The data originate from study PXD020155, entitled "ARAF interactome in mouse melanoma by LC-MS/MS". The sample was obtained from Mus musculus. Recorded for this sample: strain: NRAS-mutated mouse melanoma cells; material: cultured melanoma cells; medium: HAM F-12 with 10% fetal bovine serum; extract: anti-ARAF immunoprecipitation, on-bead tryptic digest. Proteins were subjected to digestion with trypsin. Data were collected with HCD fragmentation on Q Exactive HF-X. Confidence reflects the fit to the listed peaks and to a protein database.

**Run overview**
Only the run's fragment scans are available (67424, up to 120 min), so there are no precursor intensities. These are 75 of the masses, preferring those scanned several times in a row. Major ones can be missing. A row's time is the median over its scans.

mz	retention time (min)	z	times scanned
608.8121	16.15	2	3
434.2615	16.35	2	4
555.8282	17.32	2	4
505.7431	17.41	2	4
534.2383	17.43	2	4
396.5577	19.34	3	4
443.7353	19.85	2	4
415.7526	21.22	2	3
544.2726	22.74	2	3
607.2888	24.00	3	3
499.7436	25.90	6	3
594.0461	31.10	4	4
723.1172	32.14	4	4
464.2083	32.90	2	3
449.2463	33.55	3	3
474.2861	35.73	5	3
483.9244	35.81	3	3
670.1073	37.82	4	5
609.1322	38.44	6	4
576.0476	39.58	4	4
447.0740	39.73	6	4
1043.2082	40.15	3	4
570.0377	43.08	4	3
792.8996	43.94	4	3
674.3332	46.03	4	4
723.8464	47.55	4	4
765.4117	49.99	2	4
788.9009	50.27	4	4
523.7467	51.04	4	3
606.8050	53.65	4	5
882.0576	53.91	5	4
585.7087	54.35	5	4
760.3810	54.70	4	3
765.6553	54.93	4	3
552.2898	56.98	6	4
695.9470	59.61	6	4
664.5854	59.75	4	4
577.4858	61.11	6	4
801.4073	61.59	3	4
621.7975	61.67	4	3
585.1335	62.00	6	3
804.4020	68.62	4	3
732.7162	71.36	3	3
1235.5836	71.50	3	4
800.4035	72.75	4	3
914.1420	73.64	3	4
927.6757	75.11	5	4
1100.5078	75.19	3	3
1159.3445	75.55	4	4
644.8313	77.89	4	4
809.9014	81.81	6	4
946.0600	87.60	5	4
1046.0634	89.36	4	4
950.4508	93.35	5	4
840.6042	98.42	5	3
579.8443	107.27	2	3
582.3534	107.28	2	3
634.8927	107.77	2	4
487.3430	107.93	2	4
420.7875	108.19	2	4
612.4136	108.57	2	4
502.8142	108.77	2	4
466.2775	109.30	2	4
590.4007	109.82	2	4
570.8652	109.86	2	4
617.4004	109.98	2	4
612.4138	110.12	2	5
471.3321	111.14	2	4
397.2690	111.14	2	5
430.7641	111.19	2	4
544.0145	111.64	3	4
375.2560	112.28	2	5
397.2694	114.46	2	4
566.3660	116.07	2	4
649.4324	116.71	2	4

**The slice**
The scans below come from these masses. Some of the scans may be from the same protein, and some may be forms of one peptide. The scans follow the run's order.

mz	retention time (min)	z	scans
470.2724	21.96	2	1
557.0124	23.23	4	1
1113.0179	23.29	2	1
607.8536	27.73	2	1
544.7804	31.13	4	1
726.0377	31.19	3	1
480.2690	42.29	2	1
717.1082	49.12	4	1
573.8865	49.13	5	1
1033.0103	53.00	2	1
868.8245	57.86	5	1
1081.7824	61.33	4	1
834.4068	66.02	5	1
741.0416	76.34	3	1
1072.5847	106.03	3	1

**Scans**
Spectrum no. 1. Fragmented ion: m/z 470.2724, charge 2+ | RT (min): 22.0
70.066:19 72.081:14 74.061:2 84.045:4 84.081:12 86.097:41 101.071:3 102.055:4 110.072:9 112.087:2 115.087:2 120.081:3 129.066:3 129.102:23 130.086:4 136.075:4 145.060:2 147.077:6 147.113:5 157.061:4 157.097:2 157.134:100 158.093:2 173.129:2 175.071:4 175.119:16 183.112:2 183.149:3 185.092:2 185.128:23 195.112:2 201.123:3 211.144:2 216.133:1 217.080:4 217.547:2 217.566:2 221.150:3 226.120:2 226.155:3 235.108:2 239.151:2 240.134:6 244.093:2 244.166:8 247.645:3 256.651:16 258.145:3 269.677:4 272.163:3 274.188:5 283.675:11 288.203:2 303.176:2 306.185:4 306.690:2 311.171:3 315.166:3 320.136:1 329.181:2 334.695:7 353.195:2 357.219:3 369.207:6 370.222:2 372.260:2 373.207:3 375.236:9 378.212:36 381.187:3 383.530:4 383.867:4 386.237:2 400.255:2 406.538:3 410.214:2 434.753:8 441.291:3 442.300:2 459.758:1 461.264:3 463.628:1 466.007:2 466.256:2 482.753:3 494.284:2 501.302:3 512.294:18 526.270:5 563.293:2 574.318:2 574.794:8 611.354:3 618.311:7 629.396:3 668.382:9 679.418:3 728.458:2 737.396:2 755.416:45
Proposed peptide: AISGVHTVR
Assignment confidence: confident, 99%
Explained peaks:
  72.081 imm V
  74.061 imm T
  86.097 imm L/I
  110.072 imm H
  112.087 imm R-NH3
  129.102 int(GV-CO)
  145.060 int(SG)
  157.097 int(GV)
  157.134 a2
  158.093 y1-NH3
  173.129 int(IS-CO)
  175.119 y1
  183.112 int(IS-H2O)
  185.128 b2
  201.123 int(IS)
  240.134 int(ISG-H2O)
  244.166 a3
  247.645 y4-H2O 2+
  256.651 y4 2+
  258.145 int(ISG)
  272.163 b3
  274.188 y2
  306.185 y5 2+
  311.171 b4-H2O
  329.181 b4
  334.695 y6 2+
  357.219 y3-H2O
  369.207 y7-H2O 2+
  375.236 y3
  378.212 y7 2+
  381.187 int(SGVH)
  434.753 y8 2+
  461.264 precursor-H2O 2+
  494.284 y4-H2O
  512.294 y4
  611.354 y5
  668.382 y6
  737.396 y7-H2O
  755.416 y7
Likely interfering peptide: VRGGVPLVKEKPK (3+, m/z 469.63): y1 147.113, b4 370.222, y3 372.260, y4 501.302, y5 629.396

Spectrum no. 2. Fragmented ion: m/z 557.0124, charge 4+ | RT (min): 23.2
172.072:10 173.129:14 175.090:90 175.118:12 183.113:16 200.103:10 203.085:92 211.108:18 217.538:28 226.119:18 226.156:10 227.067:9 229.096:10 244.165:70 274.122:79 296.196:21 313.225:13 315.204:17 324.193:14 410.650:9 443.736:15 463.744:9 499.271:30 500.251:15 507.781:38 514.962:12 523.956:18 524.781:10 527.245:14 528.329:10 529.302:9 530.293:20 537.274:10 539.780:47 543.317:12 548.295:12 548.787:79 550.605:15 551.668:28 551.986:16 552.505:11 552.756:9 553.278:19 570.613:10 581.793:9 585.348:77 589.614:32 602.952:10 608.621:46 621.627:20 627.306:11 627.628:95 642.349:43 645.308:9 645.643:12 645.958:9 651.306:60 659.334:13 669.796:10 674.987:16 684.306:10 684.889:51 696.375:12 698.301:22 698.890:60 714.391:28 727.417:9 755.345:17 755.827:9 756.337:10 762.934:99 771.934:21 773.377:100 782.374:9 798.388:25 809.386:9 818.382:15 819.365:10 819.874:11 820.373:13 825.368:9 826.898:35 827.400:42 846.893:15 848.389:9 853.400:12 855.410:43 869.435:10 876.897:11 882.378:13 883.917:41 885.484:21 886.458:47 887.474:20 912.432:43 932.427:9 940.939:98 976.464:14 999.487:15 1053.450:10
Proposed peptide: MAAAGGGGGGGRYYGGGNEGGRAPK
Assignment confidence: confident, 99%
Explained peaks:
  172.072 int(GN)
  175.090 a2
  200.103 int(AAG)
  203.085 b2
  226.156 y2-H2O
  244.165 y2
  274.122 b3
  315.204 y3
  500.251 y11 2+
  528.329 y5
  552.505 precursor-H2O 4+
  552.756 precursor-NH3 4+
  570.613 y18 3+
  585.348 y6
  589.614 y19 3+
  608.621 y20 3+
  627.628 y21 3+
  651.306 y22 3+
  674.987 y23 3+
  696.375 y7-H2O
  714.391 y7
  798.388 y16 2+
  818.382 y17-NH3 2+
  826.898 y17 2+
  827.400 y17 2+ M+1
  846.893 y18-NH3 2+
  855.410 y18 2+
  883.917 y19 2+
  912.432 y20 2+
  932.427 y21-NH3 2+
  940.939 y21 2+
  976.464 y22 2+
  999.487 y11

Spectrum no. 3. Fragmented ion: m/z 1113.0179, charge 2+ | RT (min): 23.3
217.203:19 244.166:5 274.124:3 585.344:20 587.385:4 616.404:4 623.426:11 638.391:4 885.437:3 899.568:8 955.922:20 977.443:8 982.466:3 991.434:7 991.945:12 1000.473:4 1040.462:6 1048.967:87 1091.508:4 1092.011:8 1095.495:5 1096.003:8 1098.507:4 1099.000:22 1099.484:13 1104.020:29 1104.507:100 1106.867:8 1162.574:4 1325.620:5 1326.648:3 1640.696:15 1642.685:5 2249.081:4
Same neutral mass as scan 2, at another charge and at about the same time. Recurring here: scan 2's b3, y2 and y6.
Proposed peptide: MAAAGGGGGGGRYYGGGNEGGRAPK
Assignment confidence: fairly confident, 90%
Explained peaks:
  244.166 y2
  274.124 b3
  585.344 y6
  885.437 y9
  955.922 b22 2+
  982.466 y11-NH3
  991.434 b23 2+
  1104.020 precursor-H2O 2+
  1104.507 precursor-NH3 2+
  1162.574 y12
  1325.620 y13
  1640.696 b19

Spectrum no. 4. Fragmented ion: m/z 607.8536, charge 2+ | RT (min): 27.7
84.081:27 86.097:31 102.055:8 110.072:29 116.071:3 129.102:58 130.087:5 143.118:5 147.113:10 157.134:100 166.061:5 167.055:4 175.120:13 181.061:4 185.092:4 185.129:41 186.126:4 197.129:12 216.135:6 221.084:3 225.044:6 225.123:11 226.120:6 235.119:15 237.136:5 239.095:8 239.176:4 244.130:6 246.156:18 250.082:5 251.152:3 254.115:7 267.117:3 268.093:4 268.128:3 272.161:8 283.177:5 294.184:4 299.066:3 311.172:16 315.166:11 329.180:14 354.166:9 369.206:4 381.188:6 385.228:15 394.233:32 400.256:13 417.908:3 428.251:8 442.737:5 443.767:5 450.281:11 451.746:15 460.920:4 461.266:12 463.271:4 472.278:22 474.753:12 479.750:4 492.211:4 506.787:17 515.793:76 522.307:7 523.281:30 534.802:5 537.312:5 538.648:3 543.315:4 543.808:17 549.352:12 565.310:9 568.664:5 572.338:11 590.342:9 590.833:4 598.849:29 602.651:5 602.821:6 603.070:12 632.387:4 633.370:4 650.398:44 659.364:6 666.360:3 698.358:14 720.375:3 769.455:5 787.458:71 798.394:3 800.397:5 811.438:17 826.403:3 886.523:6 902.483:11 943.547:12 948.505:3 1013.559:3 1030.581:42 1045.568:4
Against scan 1, this peptide measures about 275.16 Da heavier. Recurring here: that scan's b2, b3 and b4. Moved by the same mass, divided by the ion's charge: that scan's y1 to 450.281 (y3 here), y2 to 549.352 (y4 here), y3 to 650.398 (y5 here), y4 to 787.458 (y6 here), y4 2+ to 394.233 (y6 2+ here).
Proposed peptide: AISGVHTVRFK
Assignment confidence: confident, 99%
Explained peaks:
  84.081 imm K-NH3
  86.097 imm L/I
  110.072 imm H
  129.102 y1-H2O
  130.087 y1-NH3
  147.113 y1
  157.134 a2
  185.129 b2
  226.120 int(SGV-H2O)
  237.136 int(VH)
  244.130 int(SGV)
  272.161 b3
  294.184 y2
  311.172 b4-H2O
  329.180 b4
  381.188 int(SGVH)
  385.228 y6-H2O 2+
  394.233 y6 2+
  400.256 a5
  428.251 b5
  443.767 y7 2+
  450.281 y3
  461.266 b9 2+
  463.271 y8-H2O 2+
  472.278 y8 2+
  506.787 y9-H2O 2+
  515.793 y9 2+
  534.802 b10 2+
  537.312 a6
  549.352 y4
  565.310 b6
  572.338 y10 2+
  598.849 precursor-H2O 2+
  632.387 y5-H2O
  633.370 y5-NH3
  650.398 y5
  666.360 b7
  769.455 y6-H2O
  787.458 y6
  886.523 y7
  943.547 y8
  1013.559 y9-NH3
  1030.581 y9

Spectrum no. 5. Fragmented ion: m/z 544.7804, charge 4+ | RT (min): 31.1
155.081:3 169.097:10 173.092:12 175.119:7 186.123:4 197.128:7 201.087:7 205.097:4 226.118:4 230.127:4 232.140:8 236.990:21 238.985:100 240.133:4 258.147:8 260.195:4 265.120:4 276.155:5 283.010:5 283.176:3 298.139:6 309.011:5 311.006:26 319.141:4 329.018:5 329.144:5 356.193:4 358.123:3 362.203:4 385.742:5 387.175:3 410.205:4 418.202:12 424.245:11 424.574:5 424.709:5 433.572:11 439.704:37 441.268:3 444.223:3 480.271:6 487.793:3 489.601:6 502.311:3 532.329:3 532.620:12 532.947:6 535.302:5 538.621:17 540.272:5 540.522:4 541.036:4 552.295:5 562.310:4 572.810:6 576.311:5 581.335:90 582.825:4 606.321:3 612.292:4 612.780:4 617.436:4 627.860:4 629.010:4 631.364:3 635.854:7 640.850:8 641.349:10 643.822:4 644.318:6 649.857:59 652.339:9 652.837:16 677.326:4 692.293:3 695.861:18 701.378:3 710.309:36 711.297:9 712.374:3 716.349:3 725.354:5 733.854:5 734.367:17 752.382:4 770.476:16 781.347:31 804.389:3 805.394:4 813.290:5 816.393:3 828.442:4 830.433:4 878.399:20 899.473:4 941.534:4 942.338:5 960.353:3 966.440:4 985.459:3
Proposed peptide: RQRQPPLLGDHPAEYGEGR
Assignment confidence: confident, 99%
Explained peaks:
  169.097 int(PA)
  173.092 int(AE-CO)
  175.119 y1
  201.087 int(AE)
  226.118 int(QP)
  232.140 y2
  298.139 int(PAE)
  418.202 y4
  424.245 b3-NH3
  433.572 b11 3+
  439.704 y8 2+
  441.268 b3
  489.601 b13 3+
  532.620 b14 3+
  540.272 precursor-H2O 4+
  540.522 precursor-NH3 4+
  552.295 b4-NH3
  572.810 b10-NH3 2+
  640.850 b11-H2O 2+
  641.349 b11-NH3 2+
  649.857 b11 2+
  692.293 y6-H2O
  710.309 y6
  781.347 y7
  804.389 y15 2+
  878.399 y8

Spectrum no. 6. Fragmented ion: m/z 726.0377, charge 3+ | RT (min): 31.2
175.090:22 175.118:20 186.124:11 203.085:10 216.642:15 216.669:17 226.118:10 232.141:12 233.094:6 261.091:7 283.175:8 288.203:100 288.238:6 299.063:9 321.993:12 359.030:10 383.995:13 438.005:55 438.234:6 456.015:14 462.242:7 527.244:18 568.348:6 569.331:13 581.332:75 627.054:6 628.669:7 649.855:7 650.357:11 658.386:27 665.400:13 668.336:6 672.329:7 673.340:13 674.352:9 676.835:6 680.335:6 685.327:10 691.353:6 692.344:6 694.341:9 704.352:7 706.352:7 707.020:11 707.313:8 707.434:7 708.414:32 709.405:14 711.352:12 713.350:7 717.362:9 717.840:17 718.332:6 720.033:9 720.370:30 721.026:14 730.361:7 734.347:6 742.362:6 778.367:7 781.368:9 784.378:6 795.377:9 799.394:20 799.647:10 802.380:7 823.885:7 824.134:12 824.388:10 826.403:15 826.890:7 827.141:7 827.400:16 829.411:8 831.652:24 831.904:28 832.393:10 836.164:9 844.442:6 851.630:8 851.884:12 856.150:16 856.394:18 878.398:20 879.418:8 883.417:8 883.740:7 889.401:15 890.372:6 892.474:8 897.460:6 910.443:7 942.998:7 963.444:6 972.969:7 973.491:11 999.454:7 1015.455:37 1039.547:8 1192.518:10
The same neutral mass as scan 5, at another charge and at about the same time. Recurring here: scan 5's b11 2+, y1, y2 and y8.
Proposed peptide: RQRQPPLLGDHPAEYGEGR
Assignment confidence: fairly confident, 90%
Explained peaks:
  175.118 y1
  232.141 y2
  569.331 b4
  581.332 b10 2+
  649.855 b11 2+
  650.357 b11 2+ M+1
  720.033 precursor-H2O 3+
  720.370 precursor-NH3 3+
  795.377 y15-H2O 2+
  878.398 y8
  972.969 b17 2+
  1015.455 y9

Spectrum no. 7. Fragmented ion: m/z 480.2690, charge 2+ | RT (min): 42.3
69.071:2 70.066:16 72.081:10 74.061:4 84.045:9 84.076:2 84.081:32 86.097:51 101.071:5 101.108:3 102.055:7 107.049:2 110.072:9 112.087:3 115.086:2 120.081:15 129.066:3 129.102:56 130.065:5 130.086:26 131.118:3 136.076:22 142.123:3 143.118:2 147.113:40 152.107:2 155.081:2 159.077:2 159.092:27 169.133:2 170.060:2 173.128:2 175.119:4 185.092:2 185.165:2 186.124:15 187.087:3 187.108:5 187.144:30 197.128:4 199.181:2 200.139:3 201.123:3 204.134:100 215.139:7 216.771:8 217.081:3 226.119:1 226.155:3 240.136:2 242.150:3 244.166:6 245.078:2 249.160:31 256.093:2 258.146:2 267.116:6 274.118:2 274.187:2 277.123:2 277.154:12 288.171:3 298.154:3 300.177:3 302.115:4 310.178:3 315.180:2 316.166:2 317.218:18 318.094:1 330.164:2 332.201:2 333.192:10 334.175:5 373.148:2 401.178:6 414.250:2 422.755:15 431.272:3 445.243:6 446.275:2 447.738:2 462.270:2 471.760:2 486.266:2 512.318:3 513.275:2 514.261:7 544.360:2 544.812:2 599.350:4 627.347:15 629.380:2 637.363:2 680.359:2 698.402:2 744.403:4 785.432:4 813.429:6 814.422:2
Proposed peptide: DERILWK
Assignment confidence: confident, 98%
Explained peaks:
  84.045 imm E-H2O
  84.081 imm K-NH3
  86.097 imm L/I
  101.108 imm K
  102.055 imm E
  112.087 imm R-NH3
  129.102 y1-H2O
  130.086 y1-NH3
  147.113 y1
  159.092 imm W
  217.081 a2
  245.078 b2
  315.180 y2-H2O
  316.166 y2-NH3
  333.192 y2
  401.178 b3
  422.755 y6 2+
  446.275 y3
  471.760 precursor-NH3 2+
  486.266 a4
  512.318 int(ERIL)
  514.261 b4
  599.350 a5
  627.347 b5
  785.432 a6
  813.429 b6

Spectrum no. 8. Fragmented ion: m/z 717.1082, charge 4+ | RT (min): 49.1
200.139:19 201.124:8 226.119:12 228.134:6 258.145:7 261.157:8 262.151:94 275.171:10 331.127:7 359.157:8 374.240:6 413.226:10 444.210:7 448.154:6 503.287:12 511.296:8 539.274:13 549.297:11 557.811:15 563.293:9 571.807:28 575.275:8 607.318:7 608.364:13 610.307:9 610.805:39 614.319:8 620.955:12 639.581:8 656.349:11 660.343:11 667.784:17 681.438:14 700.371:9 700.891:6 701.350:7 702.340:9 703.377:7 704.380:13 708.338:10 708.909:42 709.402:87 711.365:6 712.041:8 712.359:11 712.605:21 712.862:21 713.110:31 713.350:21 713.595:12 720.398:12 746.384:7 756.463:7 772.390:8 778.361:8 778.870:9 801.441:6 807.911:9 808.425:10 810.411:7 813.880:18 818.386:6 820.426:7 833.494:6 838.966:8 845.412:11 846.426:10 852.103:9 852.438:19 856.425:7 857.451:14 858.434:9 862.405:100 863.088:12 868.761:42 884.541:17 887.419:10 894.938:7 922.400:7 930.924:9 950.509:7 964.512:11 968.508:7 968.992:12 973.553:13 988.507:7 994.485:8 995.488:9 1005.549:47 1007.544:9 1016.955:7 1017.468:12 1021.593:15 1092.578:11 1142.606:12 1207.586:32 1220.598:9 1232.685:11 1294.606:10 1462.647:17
Proposed peptide: QRQPPLLGDHPAEYGEGRGFPSVDSR
Assignment confidence: fairly confident, 90%
Explained peaks:
  262.151 y2
  413.226 b3
  539.274 y10 2+
  563.293 b10-NH3 2+
  571.807 b10 2+
  575.275 y16 3+
  620.955 y17 3+
  711.365 b13-H2O 2+
  712.605 precursor-H2O 4+
  712.862 precursor-H2O 4+ M+1
  713.110 precursor-H2O 4+ M+2
  778.361 y14 2+
  813.880 y15 2+
  833.494 b7
  862.405 y16 2+
  868.761 b24 3+
  894.938 b16 2+
  930.924 y17 2+
  988.507 b9-NH3
  1005.549 b9
  1016.955 y19 2+
  1142.606 b10

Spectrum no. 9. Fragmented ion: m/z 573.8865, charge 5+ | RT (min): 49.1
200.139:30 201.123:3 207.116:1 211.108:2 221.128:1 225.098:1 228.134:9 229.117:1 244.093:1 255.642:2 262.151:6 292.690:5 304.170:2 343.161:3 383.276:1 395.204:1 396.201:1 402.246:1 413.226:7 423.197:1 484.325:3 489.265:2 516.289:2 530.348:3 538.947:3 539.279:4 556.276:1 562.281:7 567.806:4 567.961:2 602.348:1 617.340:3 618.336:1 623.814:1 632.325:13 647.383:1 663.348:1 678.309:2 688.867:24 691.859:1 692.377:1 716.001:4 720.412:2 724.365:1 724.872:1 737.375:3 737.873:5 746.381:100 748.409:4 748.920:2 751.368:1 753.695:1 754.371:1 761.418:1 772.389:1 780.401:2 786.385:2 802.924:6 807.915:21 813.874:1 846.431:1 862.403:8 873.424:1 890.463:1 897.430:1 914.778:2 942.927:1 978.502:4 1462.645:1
Same neutral mass as scan 8, in a different charge state and at about the same time. Recurring here: scan 8's b3, y2, y10 2+, y15 2+ and y16 2+.
Proposed peptide: QRQPPLLGDHPAEYGEGRGFPSVDSR
Assignment confidence: fairly confident, 90%
Explained peaks:
  207.116 b3 2+
  255.642 b4 2+
  262.151 y2
  304.170 b5 2+
  395.204 y7-H2O 2+
  396.201 b3-NH3
  413.226 b3
  539.279 y10 2+
  678.309 y19 3+
  716.001 y20 3+
  720.412 b6
  753.695 y21 3+
  813.874 y15 2+
  862.403 y16 2+

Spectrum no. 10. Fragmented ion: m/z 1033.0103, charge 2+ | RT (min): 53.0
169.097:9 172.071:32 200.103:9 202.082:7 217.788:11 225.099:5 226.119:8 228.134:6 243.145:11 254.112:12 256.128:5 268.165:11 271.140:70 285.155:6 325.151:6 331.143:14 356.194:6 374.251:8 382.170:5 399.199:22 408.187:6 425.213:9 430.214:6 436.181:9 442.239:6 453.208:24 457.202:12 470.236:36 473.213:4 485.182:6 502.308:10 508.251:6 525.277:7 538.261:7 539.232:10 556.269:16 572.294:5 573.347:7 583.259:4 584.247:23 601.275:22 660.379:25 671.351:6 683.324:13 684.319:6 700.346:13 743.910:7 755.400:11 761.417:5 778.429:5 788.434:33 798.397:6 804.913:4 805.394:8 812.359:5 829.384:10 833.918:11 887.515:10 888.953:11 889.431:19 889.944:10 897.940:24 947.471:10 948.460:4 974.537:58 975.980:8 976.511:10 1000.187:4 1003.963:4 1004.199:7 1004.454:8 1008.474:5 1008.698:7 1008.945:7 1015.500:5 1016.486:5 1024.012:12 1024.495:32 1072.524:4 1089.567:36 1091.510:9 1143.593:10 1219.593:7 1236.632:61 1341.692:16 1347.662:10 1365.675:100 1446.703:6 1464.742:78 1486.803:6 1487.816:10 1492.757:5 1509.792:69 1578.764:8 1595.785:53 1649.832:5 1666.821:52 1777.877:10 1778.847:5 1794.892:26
Proposed peptide: NGVQAMVEFDSVQSAQRAK
Assignment confidence: confident, 99%
Explained peaks:
  172.071 b2
  200.103 int(QA)
  228.134 int(VQ)
  243.145 a3
  254.112 b3-NH3
  271.140 b3
  285.155 int(GVQ)
  331.143 int(QAM)
  356.194 int(GVQA)
  374.251 y3
  382.170 b4-NH3
  399.199 b4
  430.214 int(VQAM)
  442.239 a5
  453.208 b5-NH3
  470.236 b5
  502.308 y4
  573.347 y5
  584.247 b6-NH3
  601.275 b6
  660.379 y6
  683.324 b7-NH3
  700.346 b7
  788.434 y7
  798.397 y14 2+
  812.359 b8-NH3
  829.384 b8
  833.918 y15 2+
  889.431 y16-NH3 2+
  897.940 y16 2+
  947.471 y17 2+
  974.537 y9
  975.980 y18 2+
  1024.012 precursor-H2O 2+
  1024.495 precursor-NH3 2+
  1089.567 y10
  1236.632 y11
  1347.662 y12-H2O
  1365.675 y12
  1464.742 y13
  1578.764 y14-NH3
  1595.785 y14
  1666.821 y15
  1794.892 y16

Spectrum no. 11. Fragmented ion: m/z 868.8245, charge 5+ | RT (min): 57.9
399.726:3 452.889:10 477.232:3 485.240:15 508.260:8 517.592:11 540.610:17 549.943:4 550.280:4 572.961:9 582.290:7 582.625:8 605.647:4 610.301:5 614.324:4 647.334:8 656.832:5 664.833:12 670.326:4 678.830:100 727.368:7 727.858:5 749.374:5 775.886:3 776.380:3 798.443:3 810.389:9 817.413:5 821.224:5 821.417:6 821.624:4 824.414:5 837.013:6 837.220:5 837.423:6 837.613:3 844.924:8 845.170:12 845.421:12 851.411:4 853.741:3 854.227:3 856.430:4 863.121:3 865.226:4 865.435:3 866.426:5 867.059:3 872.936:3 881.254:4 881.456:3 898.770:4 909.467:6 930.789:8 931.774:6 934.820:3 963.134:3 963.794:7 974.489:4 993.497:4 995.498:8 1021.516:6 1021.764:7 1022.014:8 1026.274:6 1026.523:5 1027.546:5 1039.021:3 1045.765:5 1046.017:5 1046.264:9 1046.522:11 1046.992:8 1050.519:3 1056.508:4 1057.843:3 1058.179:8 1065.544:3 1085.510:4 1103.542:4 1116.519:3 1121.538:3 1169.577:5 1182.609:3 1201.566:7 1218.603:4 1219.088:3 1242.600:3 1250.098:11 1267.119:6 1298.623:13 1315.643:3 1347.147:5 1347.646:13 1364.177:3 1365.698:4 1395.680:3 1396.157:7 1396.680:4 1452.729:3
Proposed peptide: RGPSRYGPQYGHPPPPPPPPDYGPHADSPVLM(ox)VYGLDQSK
Assignment confidence: fairly confident, 90%
Explained peaks:
  452.889 b12 3+
  477.232 y4
  485.240 b13 3+
  517.592 b14 3+
  549.943 b15 3+
  550.280 b15 3+ M+1
  582.290 b16 3+
  582.625 b16 3+ M+1
  610.301 b11 2+
  647.334 y6
  670.326 b12-NH3 2+
  678.830 b12 2+
  727.368 b13 2+
  775.886 b14 2+
  810.389 y7
  824.414 b15 2+
  865.226 precursor-H2O 5+
  865.435 precursor-H2O 5+ M+1
  872.936 b16 2+
  909.467 y8
  930.789 y26 3+
  963.134 y27 3+
  995.498 y28 3+
  1046.992 y19 2+
  1056.508 y9
  1057.843 b30 3+
  1058.179 b30 3+ M+1
  1169.577 y10
  1201.566 y22 2+
  1250.098 y23 2+
  1298.623 y24 2+
  1347.147 y25 2+
  1347.646 y25 2+ M+1
  1365.698 y12
  1395.680 y26 2+
  1452.729 y13

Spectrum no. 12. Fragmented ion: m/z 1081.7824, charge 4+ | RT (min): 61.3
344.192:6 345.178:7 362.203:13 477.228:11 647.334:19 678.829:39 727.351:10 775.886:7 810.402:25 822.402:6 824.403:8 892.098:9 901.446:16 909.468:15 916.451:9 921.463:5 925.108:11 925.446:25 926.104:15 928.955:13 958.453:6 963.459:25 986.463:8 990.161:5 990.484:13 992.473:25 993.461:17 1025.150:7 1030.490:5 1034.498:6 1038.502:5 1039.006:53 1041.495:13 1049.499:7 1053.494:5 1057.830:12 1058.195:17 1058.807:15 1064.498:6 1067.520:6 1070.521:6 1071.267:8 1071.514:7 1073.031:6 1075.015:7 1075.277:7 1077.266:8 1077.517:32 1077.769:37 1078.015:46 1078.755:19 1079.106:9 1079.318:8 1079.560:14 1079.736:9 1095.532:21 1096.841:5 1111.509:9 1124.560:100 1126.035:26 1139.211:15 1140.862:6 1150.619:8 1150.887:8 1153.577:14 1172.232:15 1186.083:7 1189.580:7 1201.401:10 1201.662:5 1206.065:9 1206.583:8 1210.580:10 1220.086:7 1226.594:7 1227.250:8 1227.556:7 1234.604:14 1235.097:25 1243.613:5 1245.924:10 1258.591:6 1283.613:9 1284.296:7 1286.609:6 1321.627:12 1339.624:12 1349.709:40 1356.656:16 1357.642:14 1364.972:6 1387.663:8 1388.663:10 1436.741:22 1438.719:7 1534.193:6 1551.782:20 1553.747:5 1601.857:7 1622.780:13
Relative to scan 11, this peptide measures about 15.99 Da lighter. Shared peaks include scan 11's b13 2+, b14 2+, b15 2+, b30 3+, y4, y6, y7 and y8. Moved by the same mass, divided by the ion's charge: that scan's y10 to 1153.577, y12 to 1349.709, y13 to 1436.741, y19 2+ to 1039.006, y26 2+ to 1387.663.
Proposed peptide: RGPSRYGPQYGHPPPPPPPPDYGPHADSPVLMVYGLDQSK
Assignment confidence: fairly confident, 90%
Explained peaks:
  344.192 y3-H2O
  345.178 y3-NH3
  362.203 y3
  477.228 y4
  647.334 y6
  678.829 b12 2+
  727.351 b13 2+
  775.886 b14 2+
  810.402 y7
  824.403 b15 2+
  901.446 b25 3+
  909.468 y8
  921.463 b17 2+
  925.108 b26 3+
  925.446 y26 3+
  928.955 y17 2+
  963.459 b27 3+
  990.161 y28 3+
  992.473 b28 3+
  1030.490 y19-NH3 2+
  1039.006 y19 2+
  1057.830 b30 3+
  1077.266 precursor-H2O 4+
  1077.517 precursor-NH3 4+
  1077.769 precursor-NH3 4+ M+1
  1078.015 precursor-NH3 4+ M+2
  1095.532 b31 3+
  1124.560 b21 2+
  1139.211 b32 3+
  1153.577 y10
  1172.232 b33 3+
  1206.065 b22 2+
  1226.594 b34 3+
  1234.604 b23 2+
  1235.097 b23 2+ M+1
  1321.627 b37 3+
  1339.624 b12-NH3
  1349.709 y12
  1356.656 b12
  1387.663 y26 2+
  1436.741 y13
  1551.782 y14
  1622.780 y15

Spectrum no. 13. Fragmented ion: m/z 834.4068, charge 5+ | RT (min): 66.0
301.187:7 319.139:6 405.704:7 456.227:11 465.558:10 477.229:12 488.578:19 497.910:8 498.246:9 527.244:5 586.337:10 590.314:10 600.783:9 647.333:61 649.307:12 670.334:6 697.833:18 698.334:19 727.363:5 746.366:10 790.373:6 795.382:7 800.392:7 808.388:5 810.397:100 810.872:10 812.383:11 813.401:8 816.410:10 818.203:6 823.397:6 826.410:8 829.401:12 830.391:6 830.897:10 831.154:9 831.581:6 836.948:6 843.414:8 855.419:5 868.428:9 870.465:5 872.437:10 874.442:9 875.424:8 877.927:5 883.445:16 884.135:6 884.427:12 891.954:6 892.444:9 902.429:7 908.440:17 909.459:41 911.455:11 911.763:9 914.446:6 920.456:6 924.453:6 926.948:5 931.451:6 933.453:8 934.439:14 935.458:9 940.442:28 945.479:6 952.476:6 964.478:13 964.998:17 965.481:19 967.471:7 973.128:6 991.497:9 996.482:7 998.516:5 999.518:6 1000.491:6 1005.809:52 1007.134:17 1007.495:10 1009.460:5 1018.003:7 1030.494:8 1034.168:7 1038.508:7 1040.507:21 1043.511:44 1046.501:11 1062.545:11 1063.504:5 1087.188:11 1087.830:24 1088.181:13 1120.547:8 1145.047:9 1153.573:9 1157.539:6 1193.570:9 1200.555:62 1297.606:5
Compared with scan 12, the neutral mass is about 156.10 Da lighter. The peaks in common include scan 12's y4, y6, y7 and y8. Moved by the same mass, divided by the ion's charge: that scan's b12 to 1200.555 (b11 here), b12 2+ to 600.783 (b11 2+ here), b13 2+ to 649.307 (b12 2+ here), b14 2+ to 697.833 (b13 2+ here), b15 2+ to 746.366 (b14 2+ here).
Proposed peptide: GPSRYGPQYGHPPPPPPPPDYGPHADSPVLMVYGLDQSK
Assignment confidence: fairly confident, 90%
Explained peaks:
  405.704 y7 2+
  465.558 b13 3+
  477.229 y4
  497.910 b14 3+
  498.246 b14 3+ M+1
  590.314 y5
  600.783 b11 2+
  647.333 y6
  649.307 b12 2+
  697.833 b13 2+
  698.334 b7-NH3
  746.366 b14 2+
  810.397 y7
  843.414 b8
  892.444 y8-NH3
  909.459 y8
  920.456 y17-NH3 2+
  931.451 b18-H2O 2+
  940.442 b27 3+
  1005.809 b29 3+
  1030.494 y19-NH3 2+
  1040.507 y9
  1043.511 b30 3+
  1046.501 b20 2+
  1063.504 b10
  1087.188 b31 3+
  1145.047 y21 2+
  1193.570 y22 2+
  1200.555 b11
  1297.606 b12

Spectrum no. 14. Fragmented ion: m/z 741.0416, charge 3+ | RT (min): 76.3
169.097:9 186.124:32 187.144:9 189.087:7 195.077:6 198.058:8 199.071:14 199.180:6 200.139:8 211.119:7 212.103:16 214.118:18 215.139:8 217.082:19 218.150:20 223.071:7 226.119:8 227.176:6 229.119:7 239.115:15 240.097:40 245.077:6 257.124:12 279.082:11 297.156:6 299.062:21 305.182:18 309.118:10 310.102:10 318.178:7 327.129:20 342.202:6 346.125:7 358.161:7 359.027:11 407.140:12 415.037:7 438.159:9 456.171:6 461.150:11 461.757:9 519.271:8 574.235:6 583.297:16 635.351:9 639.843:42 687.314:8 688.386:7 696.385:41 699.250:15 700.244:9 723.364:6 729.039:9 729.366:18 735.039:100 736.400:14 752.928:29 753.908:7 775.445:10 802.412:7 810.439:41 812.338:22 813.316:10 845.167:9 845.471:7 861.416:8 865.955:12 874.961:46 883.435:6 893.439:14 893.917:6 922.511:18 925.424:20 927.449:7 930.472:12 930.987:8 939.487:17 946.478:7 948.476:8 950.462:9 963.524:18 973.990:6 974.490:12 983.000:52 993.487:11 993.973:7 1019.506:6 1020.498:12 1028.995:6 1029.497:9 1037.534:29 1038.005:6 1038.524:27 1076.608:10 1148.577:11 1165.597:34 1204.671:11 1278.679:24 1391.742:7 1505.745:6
Proposed peptide: QQSEEDLLLQDFSRNLSAK
Assignment confidence: confident, 99%
Explained peaks:
  189.087 int(SE-CO)
  199.071 int(SE-H2O)
  199.180 int(LL-CO)
  200.139 y2-H2O
  217.082 int(SE)
  218.150 y2
  227.176 int(LL)
  229.119 int(DL)
  239.115 b2-H2O
  240.097 b2-NH3
  245.077 int(ED)
  257.124 b2
  305.182 y3
  327.129 b3-NH3
  342.202 int(DLL)
  346.125 int(SEE)
  358.161 int(EDL)
  456.171 b4-NH3
  461.150 int(SEED)
  461.757 y8 2+
  519.271 y9 2+
  583.297 y10 2+
  639.843 y11 2+
  696.385 y12 2+
  700.244 b6-NH3
  735.039 precursor-H2O 3+
  752.928 y13 2+
  775.445 y7
  810.439 y14 2+
  812.338 b7-H2O
  865.955 y15-H2O 2+
  874.961 y15 2+
  893.917 b15-NH3 2+
  922.511 y8
  925.424 b8-H2O
  930.472 y16-H2O 2+
  939.487 y16 2+
  950.462 b16-NH3 2+
  973.990 y17-H2O 2+
  974.490 y17-NH3 2+
  983.000 y17 2+
  993.487 b17-H2O 2+
  993.973 b17-NH3 2+
  1028.995 b18-H2O 2+
  1029.497 b18-NH3 2+
  1037.534 y9
  1038.005 b18 2+
  1148.577 y10-NH3
  1165.597 y10
  1278.679 y11
Likely interfering peptide: M(ox)MQINLTGFLNGK (2+, m/z 741.88): b2 279.082, y3 318.178, b3 407.140, y6 635.351, y7 736.400, y9 963.524, y10 1076.608, y11 1204.671

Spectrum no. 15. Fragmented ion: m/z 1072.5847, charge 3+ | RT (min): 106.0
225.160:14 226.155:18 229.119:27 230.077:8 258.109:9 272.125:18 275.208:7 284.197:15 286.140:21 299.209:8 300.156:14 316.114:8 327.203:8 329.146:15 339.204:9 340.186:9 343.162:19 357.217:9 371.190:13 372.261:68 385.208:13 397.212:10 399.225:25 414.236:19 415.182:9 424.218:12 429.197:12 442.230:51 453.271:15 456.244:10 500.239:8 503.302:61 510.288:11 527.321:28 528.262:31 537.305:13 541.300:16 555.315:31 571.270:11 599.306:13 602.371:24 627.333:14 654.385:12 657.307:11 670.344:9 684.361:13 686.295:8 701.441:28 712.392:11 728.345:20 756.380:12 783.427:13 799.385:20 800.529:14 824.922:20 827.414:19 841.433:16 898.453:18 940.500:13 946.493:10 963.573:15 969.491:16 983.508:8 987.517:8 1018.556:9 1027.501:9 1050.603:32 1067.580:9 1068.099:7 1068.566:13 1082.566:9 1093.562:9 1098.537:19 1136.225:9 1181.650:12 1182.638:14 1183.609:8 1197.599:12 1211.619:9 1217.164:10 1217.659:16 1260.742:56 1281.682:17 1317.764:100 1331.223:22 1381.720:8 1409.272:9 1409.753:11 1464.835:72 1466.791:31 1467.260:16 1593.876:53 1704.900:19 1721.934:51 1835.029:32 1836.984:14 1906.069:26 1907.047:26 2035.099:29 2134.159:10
Proposed peptide: GLIDGVVEADLVEALQEFGPISYVVVMPKK
Assignment confidence: confident, 99%
Explained peaks:
  226.155 int(PK)
  229.119 int(ID)
  258.109 int(QE)
  272.125 int(DGV)
  275.208 y2
  284.197 b3
  286.140 int(IDG)
  300.156 int(VEA)
  316.114 int(EAD)
  372.261 y3
  385.208 int(IDGV)
  399.225 b4
  415.182 int(VEAD)
  429.197 int(EADL)
  442.230 int(EALQ)
  456.244 b5
  503.302 y4
  527.321 a6
  537.305 b6-H2O
  555.315 b6
  602.371 y5
  654.385 b7
  701.441 y6
  783.427 b8
  963.573 y8
  969.491 b10
  1050.603 y9
  1067.580 y19 2+
  1082.566 b11
  1181.650 b12
  1217.164 y22 2+
  1217.659 y22 2+ M+1
  1260.742 y11
  1281.682 y23 2+
  1317.764 y12
  1331.223 y24 2+
  1381.720 b14
  1409.272 y26 2+
  1464.835 y13
  1466.791 y27 2+
  1593.876 y14
  1704.900 y15-NH3
  1721.934 y15
  1835.029 y16
  1906.069 y17
  2035.099 y18
  2134.159 y19

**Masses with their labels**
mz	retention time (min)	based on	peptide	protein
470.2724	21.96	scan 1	AISGVHTVR	Eif2s3x (or a close relative)
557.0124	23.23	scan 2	MAAAGGGGGGGRYYGGGNEGGRAPK	Hnrnpl
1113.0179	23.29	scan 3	MAAAGGGGGGGRYYGGGNEGGRAPK	Hnrnpl
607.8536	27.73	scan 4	AISGVHTVRFK	Eif2s3x (or a close relative)
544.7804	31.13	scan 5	RQRQPPLLGDHPAEYGEGR	a variant or close relative of Hnrnpl
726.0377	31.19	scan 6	RQRQPPLLGDHPAEYGEGR	a variant or close relative of Hnrnpl
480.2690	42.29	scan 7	DERILWK	Ssr3
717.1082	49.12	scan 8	QRQPPLLGDHPAEYGEGRGFPSVDSR	a variant or close relative of Hnrnpl
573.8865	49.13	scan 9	QRQPPLLGDHPAEYGEGRGFPSVDSR	a variant or close relative of Hnrnpl
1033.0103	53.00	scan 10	NGVQAMVEFDSVQSAQRAK	Hnrnpl
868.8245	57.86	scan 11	RGPSRYGPQYGHPPPPPPPPDYGPHADSPVLM(ox)VYGLDQSK	Hnrnpl
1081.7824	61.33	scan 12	RGPSRYGPQYGHPPPPPPPPDYGPHADSPVLMVYGLDQSK	Hnrnpl
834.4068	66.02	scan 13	GPSRYGPQYGHPPPPPPPPDYGPHADSPVLMVYGLDQSK	Hnrnpl
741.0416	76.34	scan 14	QQSEEDLLLQDFSRNLSAK	Ssr3
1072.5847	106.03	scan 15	GLIDGVVEADLVEALQEFGPISYVVVMPKK	Hnrnpl

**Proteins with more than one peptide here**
- Scans 1 and 4: 2 peptides of Eukaryotic translation initiation factor 2 subunit 3, X-linked (Eif2s3x, Q9Z0N1). These scans cover residues 60-70 of its 472 residues. Each could also come from a close relative.
- Scans 2, 3, 5, 6, 8, 9, 10, 11, 12, 13 and 15: 7 peptides of Heterogeneous nuclear ribonucleoprotein L (Hnrnpl, Q8R081) or of its close relatives.
- Scans 7 and 14: 2 peptides of Translocon-associated protein subunit gamma (Ssr3, Q9DCF9). These scans cover residues 9-27 and 118-124 of its 185 residues.